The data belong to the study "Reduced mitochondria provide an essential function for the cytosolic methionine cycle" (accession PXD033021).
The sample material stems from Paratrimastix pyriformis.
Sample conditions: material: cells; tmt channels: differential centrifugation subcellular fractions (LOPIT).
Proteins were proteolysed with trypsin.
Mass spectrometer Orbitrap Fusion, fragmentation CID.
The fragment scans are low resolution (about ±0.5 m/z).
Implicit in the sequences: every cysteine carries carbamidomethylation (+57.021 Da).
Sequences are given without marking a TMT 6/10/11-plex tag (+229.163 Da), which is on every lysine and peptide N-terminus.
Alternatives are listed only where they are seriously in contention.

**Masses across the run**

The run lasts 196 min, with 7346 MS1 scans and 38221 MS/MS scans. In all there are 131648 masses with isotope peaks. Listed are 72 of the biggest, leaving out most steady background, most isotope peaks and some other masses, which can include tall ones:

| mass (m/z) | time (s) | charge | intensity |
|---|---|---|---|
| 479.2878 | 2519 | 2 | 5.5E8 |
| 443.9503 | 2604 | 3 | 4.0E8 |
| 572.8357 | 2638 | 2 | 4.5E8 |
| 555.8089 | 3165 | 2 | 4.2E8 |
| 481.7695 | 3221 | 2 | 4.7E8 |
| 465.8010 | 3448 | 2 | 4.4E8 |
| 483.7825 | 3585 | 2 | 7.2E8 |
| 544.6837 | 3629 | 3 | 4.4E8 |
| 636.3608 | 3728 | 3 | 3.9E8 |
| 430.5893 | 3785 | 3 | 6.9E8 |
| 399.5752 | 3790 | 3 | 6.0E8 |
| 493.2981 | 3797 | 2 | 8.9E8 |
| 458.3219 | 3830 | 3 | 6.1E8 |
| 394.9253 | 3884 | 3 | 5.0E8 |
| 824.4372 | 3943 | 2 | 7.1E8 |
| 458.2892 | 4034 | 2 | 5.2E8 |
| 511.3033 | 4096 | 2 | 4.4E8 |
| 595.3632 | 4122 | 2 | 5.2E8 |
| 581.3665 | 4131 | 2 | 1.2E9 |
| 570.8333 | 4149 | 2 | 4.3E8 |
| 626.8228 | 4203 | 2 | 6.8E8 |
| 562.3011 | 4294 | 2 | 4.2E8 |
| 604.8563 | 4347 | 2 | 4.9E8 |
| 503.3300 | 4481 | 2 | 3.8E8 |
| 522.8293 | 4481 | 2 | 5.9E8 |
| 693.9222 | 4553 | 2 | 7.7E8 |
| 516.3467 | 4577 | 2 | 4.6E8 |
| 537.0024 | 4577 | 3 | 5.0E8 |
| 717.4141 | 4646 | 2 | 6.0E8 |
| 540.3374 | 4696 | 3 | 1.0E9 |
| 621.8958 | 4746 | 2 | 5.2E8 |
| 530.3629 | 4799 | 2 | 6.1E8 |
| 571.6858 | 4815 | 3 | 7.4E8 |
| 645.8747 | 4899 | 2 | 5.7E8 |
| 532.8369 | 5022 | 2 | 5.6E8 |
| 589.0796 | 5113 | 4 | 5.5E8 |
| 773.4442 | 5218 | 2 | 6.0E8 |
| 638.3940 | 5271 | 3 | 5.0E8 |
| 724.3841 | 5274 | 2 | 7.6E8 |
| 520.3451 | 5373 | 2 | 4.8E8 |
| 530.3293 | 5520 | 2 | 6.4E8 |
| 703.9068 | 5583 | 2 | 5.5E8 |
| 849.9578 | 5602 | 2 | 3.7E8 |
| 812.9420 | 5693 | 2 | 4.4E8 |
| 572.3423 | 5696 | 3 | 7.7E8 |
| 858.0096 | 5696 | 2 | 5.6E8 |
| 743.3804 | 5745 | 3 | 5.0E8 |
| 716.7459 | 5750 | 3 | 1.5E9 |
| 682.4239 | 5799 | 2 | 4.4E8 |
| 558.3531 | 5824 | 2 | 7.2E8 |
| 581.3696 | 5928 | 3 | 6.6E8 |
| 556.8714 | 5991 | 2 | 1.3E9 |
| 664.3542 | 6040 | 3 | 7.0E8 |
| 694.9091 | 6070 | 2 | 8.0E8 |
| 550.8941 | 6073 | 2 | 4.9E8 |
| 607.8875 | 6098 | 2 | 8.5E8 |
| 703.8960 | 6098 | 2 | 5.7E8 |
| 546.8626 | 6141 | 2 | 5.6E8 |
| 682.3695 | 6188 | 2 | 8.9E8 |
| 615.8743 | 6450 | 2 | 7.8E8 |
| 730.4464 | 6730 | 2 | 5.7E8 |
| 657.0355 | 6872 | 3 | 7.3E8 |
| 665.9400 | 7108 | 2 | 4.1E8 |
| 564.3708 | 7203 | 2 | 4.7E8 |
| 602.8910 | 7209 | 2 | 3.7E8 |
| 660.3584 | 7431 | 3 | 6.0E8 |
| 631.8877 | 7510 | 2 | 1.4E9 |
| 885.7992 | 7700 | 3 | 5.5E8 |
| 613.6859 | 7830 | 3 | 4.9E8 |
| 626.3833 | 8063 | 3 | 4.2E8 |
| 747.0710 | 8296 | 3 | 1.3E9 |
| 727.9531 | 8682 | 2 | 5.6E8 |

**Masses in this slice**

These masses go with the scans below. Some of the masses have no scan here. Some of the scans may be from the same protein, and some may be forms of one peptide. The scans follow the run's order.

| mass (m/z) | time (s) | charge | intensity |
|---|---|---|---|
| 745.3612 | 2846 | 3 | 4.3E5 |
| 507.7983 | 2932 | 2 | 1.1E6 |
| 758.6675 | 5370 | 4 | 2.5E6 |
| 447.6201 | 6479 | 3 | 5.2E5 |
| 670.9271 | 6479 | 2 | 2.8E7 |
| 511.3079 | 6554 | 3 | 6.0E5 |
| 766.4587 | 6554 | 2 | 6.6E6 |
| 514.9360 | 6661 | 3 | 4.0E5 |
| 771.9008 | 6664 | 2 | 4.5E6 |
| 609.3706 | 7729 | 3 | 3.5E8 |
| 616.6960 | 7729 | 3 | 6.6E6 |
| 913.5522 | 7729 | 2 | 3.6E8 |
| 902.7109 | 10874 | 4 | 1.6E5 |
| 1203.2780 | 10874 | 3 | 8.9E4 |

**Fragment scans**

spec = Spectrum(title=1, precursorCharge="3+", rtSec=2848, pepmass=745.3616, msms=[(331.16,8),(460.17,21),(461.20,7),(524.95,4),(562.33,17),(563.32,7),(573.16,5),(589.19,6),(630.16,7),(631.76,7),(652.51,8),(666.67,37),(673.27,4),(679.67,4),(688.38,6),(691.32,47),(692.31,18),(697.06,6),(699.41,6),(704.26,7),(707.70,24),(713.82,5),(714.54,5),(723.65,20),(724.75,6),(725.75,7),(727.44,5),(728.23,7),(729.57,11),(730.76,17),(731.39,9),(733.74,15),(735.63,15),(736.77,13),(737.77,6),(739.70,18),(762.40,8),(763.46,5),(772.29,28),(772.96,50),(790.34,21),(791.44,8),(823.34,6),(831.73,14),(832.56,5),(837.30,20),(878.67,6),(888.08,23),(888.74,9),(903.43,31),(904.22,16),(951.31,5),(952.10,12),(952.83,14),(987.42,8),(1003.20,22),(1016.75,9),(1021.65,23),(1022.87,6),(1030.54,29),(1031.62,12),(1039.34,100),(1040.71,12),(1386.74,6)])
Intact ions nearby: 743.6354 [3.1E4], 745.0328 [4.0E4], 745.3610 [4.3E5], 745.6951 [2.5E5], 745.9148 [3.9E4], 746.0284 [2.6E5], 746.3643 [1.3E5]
Ion assignments: y5 = 562.33, y6 +E = 691.32, y8 +PD = 903.43, y16 2+ = 831.73, y17 2+ +I = 888.08, y18 2+ +E = 952.83, b1 +T = 331.16, b2 +E = 460.17, b5 +IGC = 790.34, b11 2+ = 666.67, b14 2+ +PDE = 837.30, b17 2+ +TQA = 987.42, b18 2+ +S = 1030.54, y6-H2O = 673.27, y14-H2O 2+ = 713.82, b18-H2O 2+ = 1021.65, a5 = 762.40, b13 2+ or b5-H2O = 772.29, precursor-H2O 3+ = 739.70, y5 isotope = 563.32, y6 isotope = 692.31, b5 isotope = 791.44
Likeliest peptide: TEIGCPSGSGRPDETQASR
Est. probability: 0.99
From: Phospholipid-transporting P-type ATPase (PAPYR_11834, A0ABQ8U7R3)

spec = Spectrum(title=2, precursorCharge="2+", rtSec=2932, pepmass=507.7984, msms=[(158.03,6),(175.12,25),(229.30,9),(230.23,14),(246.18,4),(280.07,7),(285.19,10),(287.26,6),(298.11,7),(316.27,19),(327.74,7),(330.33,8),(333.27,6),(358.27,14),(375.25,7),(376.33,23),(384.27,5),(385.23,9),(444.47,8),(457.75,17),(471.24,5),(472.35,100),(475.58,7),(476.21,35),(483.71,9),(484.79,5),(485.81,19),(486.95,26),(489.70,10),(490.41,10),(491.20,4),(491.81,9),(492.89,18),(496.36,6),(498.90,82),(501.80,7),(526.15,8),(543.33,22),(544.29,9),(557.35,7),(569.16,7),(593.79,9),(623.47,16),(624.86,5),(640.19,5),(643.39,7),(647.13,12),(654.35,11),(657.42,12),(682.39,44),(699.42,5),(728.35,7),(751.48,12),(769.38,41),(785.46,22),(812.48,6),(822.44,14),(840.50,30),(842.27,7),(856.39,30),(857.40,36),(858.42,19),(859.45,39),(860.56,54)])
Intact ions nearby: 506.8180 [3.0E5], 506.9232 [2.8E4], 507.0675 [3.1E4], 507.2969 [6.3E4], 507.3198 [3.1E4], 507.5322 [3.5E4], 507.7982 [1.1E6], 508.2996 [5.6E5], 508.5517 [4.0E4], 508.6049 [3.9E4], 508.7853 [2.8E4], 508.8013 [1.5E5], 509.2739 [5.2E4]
Ion assignments: y1 +R = 175.12, y2 +A = 246.18, y3 +S = 333.27, y5 +PL = 543.33, y6 +N = 657.42, y7 +A = 728.35, b1 +G = 287.26, b2 +A = 358.27, b3 +N = 472.35, b5 +PL = 682.39, b6 +S = 769.38, b7 +A = 840.50, y1-NH3 = 158.03, b6-H2O = 751.48, b7-H2O = 822.44, a2 = 330.33, a7 = 812.48, precursor-H2O 2+ = 498.90, y5 isotope = 544.29
Likeliest peptide: GANPLSAR
Est. probability: 0.99
From: rRNA-processing protein PIN domain protein (PAPYR_10415, A0ABQ8UBQ0)

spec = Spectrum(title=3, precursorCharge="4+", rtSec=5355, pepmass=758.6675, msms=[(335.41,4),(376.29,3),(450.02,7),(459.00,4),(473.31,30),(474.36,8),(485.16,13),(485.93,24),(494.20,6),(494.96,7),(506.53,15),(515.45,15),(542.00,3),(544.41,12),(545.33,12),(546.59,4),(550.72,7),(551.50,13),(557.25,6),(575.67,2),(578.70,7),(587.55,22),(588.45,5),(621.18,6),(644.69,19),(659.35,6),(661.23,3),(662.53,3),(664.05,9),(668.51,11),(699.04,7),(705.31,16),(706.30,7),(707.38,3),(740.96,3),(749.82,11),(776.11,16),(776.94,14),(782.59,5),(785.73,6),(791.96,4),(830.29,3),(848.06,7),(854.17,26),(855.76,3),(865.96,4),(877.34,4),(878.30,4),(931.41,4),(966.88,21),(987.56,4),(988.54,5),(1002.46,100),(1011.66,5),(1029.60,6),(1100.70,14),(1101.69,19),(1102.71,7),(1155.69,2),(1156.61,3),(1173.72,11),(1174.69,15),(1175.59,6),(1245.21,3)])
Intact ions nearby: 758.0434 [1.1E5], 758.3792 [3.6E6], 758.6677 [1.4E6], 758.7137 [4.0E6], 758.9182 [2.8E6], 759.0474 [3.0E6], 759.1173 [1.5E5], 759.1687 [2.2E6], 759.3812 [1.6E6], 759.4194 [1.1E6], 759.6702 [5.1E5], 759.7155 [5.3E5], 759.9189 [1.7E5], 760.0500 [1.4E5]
Ion assignments: y1 +K = 376.29, y2 +P = 473.31, y3 +A = 544.41, y4 +D = 659.35, y8 = 1029.60, y8 2+ = 515.45, y9 +A = 1100.70, b6 = 782.59, b18 2+ = 966.88, b19 2+ +A = 1002.46, y8-H2O = 1011.66, y2 isotope = 474.36
Likeliest peptide: TLGAPIPPRPTASGEDAAAPTATDAPK
Est. probability: 0.90
From: WKF domain-containing protein (PAPYR_8947, A0ABQ8U9K5)

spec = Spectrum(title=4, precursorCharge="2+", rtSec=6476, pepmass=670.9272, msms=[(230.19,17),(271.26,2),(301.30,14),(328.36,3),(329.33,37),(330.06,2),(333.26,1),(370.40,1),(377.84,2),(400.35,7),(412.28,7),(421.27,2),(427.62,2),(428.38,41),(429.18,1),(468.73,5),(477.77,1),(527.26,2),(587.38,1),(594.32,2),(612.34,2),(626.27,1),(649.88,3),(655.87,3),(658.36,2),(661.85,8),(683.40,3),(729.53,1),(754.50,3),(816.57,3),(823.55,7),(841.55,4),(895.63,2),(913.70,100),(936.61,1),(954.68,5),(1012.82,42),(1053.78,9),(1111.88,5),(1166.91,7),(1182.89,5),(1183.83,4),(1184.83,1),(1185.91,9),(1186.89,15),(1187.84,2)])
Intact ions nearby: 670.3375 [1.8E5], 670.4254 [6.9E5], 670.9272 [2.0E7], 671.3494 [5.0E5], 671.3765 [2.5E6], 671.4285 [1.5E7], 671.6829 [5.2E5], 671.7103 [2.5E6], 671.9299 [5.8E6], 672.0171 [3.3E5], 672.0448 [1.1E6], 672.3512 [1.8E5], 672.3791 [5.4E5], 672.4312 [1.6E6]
Ion assignments: y6 = 658.36, y6 2+ = 330.06, y8 +SA = 816.57, y9 +P = 913.70, y10 +V = 1012.82, b1 +V = 329.33, b2 +V = 428.38, b5 +PSA = 683.40, b6 +A = 754.50, b7 +S = 841.55, b8 +L = 954.68, b9 +V = 1053.78, b10 +I = 1166.91, y9-H2O = 895.63, b7-H2O = 823.55, b8-H2O = 936.61, a1 = 301.30, a2 = 400.35, precursor-H2O 2+ = 661.85, b2 isotope = 429.18
Likeliest peptide: VVPSAASLVIR
Est. probability: 0.99
From: 60S ribosomal protein L12-A (PAPYR_9600, A0ABQ8UAS1)

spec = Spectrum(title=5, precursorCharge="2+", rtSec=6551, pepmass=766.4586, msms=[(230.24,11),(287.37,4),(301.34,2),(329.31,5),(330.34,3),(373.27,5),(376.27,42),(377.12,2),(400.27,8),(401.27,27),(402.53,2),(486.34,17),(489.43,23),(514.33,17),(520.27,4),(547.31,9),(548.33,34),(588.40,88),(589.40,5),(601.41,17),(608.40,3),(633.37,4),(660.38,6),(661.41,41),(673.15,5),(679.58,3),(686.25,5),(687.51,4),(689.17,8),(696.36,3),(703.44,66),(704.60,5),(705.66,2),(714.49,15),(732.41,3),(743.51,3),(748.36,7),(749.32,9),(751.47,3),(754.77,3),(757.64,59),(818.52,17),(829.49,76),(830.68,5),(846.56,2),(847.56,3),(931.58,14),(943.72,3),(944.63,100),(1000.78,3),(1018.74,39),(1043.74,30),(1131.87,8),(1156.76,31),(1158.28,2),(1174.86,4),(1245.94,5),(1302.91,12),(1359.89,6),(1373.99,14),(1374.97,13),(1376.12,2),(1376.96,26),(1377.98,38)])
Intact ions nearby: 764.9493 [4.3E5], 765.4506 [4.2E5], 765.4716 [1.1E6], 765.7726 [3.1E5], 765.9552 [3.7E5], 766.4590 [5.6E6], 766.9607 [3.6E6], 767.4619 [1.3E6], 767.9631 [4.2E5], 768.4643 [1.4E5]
Ion assignments: y1 +K = 376.27, y2 +I = 489.43, y3 +V = 588.40, y4 +D = 703.44, y5 +D = 818.52, y6 +L = 931.58, y7 +S = 1018.74, y8 +I = 1131.87, b1 +G = 287.37, b2 +N = 401.27, b3 +I = 514.33, b4 +S = 601.41, b5 +L = 714.49, b6 +D = 829.49, b7 +D = 944.63, b8 +V = 1043.74, b9 +I = 1156.76, a2 = 373.27, a3 = 486.34, precursor-H2O 2+ = 757.64, y1 isotope = 377.12, y3 isotope = 589.40, y4 isotope = 704.60, b6 isotope = 830.68
Likeliest peptide: GNISLDDVIK
Est. probability: 0.99
From: 60S ribosomal protein L12-A (PAPYR_9600, A0ABQ8UAS1)

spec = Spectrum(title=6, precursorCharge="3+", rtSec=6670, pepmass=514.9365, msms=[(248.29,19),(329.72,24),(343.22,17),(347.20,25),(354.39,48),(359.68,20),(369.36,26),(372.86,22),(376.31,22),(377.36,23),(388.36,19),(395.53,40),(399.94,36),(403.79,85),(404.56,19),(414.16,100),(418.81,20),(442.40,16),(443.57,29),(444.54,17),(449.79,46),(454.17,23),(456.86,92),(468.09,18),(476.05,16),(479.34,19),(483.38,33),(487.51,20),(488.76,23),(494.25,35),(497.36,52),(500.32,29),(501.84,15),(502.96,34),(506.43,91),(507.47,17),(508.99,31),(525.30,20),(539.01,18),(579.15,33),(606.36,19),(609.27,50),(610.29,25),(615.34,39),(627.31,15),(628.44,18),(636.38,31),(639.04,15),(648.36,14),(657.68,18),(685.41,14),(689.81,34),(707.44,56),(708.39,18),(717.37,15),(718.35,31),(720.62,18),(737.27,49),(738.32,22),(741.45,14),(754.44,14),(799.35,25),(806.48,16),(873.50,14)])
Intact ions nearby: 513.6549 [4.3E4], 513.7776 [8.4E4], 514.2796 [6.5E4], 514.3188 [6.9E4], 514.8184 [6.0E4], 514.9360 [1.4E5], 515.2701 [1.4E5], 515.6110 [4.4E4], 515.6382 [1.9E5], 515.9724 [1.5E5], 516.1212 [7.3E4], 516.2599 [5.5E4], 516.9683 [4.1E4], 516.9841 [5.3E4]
Ion assignments: y3 +ATR = 347.20, y4 +F = 494.25, y5 +D = 609.27, y6 +Q = 737.27, y6 2+ = 369.36, y7 2+ +V = 418.81, y8 2+ +A = 454.17, b3 +FCV = 636.38, b4 +A = 707.44, b5 +V = 806.48, b5 2+ = 403.79, b7 2+ +QD = 525.30, precursor-H2O 3+ = 508.99, y5 isotope = 610.29, b4 isotope = 708.39, y6 isotope = 738.32
Likeliest peptide: FCVAVQDFATR
Est. probability: 0.99
From: rRNA-processing protein PIN domain protein (PAPYR_10415, A0ABQ8UBQ0)

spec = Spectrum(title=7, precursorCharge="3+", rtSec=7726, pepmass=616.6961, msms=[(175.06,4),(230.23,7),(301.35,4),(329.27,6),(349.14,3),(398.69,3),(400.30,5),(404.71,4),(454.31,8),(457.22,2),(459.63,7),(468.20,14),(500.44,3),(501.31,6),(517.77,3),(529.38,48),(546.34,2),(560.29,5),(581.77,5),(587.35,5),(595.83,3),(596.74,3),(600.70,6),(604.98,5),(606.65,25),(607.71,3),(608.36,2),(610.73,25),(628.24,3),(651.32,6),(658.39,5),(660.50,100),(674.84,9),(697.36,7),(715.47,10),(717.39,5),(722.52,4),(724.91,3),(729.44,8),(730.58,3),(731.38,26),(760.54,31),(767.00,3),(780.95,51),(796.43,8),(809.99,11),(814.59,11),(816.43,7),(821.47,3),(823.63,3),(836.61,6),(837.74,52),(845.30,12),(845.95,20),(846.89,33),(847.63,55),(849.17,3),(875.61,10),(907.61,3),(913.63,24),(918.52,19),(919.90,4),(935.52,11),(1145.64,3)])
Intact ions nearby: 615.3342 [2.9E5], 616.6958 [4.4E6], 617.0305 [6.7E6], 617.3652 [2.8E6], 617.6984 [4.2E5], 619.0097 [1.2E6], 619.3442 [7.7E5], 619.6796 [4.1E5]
Ion assignments: nothing assigned
Likeliest peptide: unknown

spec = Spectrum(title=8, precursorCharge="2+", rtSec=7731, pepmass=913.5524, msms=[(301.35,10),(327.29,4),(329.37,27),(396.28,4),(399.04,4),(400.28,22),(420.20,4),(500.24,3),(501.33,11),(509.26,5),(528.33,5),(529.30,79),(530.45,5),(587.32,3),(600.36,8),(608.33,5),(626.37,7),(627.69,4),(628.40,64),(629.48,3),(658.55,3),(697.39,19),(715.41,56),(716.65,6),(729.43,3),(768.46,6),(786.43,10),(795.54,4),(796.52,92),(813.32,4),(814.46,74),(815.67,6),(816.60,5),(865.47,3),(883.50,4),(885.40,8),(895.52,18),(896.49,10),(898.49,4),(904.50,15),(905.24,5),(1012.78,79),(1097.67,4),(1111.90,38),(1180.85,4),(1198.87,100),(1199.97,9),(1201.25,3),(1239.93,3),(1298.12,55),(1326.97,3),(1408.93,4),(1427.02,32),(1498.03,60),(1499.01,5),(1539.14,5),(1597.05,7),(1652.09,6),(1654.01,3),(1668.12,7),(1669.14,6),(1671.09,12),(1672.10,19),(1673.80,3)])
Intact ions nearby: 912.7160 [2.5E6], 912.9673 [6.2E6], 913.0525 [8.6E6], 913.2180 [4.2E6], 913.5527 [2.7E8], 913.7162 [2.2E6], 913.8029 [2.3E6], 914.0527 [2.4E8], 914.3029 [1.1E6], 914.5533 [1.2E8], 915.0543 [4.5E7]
Relative to scan 4, this peptide measures about 485.25 Da heavier. The peaks in common include that scan's b1, y6 and y10. Shifted by that mass: that scan's b6 to 1239.93 (b11 here), b7 to 1326.97 (b12 here), b9 to 1539.14 (b14 here), b10 to 1652.09 (b15 here).
Ion assignments: y5 = 587.32, y6 +A = 658.55, y7 +A = 729.43, y10 +VPS = 1012.78, y11 +V = 1111.90, y12 +S = 1198.87, y13 +V = 1298.12, y14 +E = 1427.02, y15 +A = 1498.03, b1 +V = 329.37, b2 +A = 400.28, b3 +E = 529.30, b4 +V = 628.40, b5 +S = 715.41, b6 +V = 814.46, b9 +VPS = 1097.67, b11 +AA = 1239.93, b12 +S = 1326.97, b14 +LV = 1539.14, b15 +I = 1652.09, y12-H2O = 1180.85, y14-H2O = 1408.93, b5-H2O = 697.39, b6-H2O = 796.52, a1 = 301.35, a3 = 501.33, a6 = 786.43, y12 2+ or a4 = 600.36, b7-H2O or y9-H2O = 895.52, precursor-H2O 2+ = 904.50, b3 isotope = 530.45, b4 isotope = 629.48, y12 isotope = 1199.97, y15 isotope = 1499.01
Likeliest peptide: VAEVSVVPSAASLVIR
Est. probability: 0.99
From: 60S ribosomal protein L12-A (PAPYR_9600, A0ABQ8UAS1)

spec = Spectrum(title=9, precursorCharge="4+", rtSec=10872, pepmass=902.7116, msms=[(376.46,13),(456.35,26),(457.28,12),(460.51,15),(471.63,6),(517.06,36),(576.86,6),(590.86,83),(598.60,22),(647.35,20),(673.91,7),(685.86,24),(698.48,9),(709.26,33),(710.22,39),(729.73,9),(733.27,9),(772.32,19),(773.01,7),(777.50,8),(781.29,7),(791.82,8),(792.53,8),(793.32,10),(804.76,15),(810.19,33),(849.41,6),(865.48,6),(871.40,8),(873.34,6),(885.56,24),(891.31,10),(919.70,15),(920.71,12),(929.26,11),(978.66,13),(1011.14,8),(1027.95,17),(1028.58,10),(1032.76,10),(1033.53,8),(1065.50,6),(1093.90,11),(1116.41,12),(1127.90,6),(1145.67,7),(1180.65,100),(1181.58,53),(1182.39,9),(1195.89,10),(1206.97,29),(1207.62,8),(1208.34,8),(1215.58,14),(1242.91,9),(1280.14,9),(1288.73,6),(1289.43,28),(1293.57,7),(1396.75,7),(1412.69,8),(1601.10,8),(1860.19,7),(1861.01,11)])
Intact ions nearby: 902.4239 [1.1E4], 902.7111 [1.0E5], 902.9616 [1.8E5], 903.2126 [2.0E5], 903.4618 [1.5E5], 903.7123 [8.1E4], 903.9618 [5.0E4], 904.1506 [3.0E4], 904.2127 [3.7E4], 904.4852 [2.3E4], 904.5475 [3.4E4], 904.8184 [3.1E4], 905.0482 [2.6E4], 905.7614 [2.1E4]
Ion assignments: y6 = 781.29, y10 = 1180.65, y10 2+ = 590.86, y11 +L = 1293.57, y11 2+ = 647.35, y13 2+ +ME = 777.50, y20 2+ = 1206.97, y21 2+ +Y = 1288.73, b2 +LI = 456.35, b5 +PGV = 709.26, b7 +PL = 919.70, b7 2+ = 460.51, b8 +L = 1032.76, b8 2+ = 517.06, b9 +Y = 1195.89, b9 2+ = 598.60, b14 2+ = 929.26, b15 2+ +V = 978.66, b16 2+ +V = 1027.95, b17 2+ +M = 1093.90, y9-H2O = 1065.50, y10 isotope = 1181.58
Likeliest peptide: LIPGVPLLYCNLNCVVMELPSSQNEEFSR
Est. probability: 0.90
From: rRNA-processing protein PIN domain protein (PAPYR_10415, A0ABQ8UBQ0)

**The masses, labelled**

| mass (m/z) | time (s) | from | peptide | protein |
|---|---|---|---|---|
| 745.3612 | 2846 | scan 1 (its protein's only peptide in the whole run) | TEIGCPSGSGRPDETQASR | Phospholipid-transporting P-type ATPase (A0ABQ8U7R3) (rests on one peptide) |
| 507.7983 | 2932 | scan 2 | GANPLSAR | rRNA-processing protein PIN domain protein (A0ABQ8UBQ0) |
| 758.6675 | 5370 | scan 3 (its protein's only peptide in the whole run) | TLGAPIPPRPTASGEDAAAPTATDAPK | WKF domain-containing protein (A0ABQ8U9K5) (rests on one peptide) |
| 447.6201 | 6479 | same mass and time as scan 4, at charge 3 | VVPSAASLVIR | 60S ribosomal protein L12-A (A0ABQ8UAS1) |
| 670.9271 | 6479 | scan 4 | VVPSAASLVIR | 60S ribosomal protein L12-A (A0ABQ8UAS1) |
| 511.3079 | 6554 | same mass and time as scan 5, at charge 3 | GNISLDDVIK | 60S ribosomal protein L12-A (A0ABQ8UAS1) |
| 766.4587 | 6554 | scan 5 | GNISLDDVIK | 60S ribosomal protein L12-A (A0ABQ8UAS1) |
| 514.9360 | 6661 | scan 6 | FCVAVQDFATR | rRNA-processing protein PIN domain protein (A0ABQ8UBQ0) |
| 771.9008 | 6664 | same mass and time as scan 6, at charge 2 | FCVAVQDFATR | rRNA-processing protein PIN domain protein (A0ABQ8UBQ0) |
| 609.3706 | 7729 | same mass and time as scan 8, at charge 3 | VAEVSVVPSAASLVIR | 60S ribosomal protein L12-A (A0ABQ8UAS1) |
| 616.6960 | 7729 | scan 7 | unknown | - |
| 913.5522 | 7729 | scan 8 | VAEVSVVPSAASLVIR | 60S ribosomal protein L12-A (A0ABQ8UAS1) |
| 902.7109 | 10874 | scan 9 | LIPGVPLLYCNLNCVVMELPSSQNEEFSR | rRNA-processing protein PIN domain protein (A0ABQ8UBQ0) |
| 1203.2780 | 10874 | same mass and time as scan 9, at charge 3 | LIPGVPLLYCNLNCVVMELPSSQNEEFSR | rRNA-processing protein PIN domain protein (A0ABQ8UBQ0) |

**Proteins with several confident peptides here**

- Scans 2, 6 and 9: 3 peptides of rRNA-processing protein PIN domain protein (PAPYR_10415, A0ABQ8UBQ0). These scans cover residues 151-161, 166-194 and 226-233 of its 250 residues.
- Scans 4, 5 and 8: 3 peptides of 60S ribosomal protein L12-A (PAPYR_9600, A0ABQ8UAS1). These scans cover residues 68-83 and 102-111 of its 165 residues.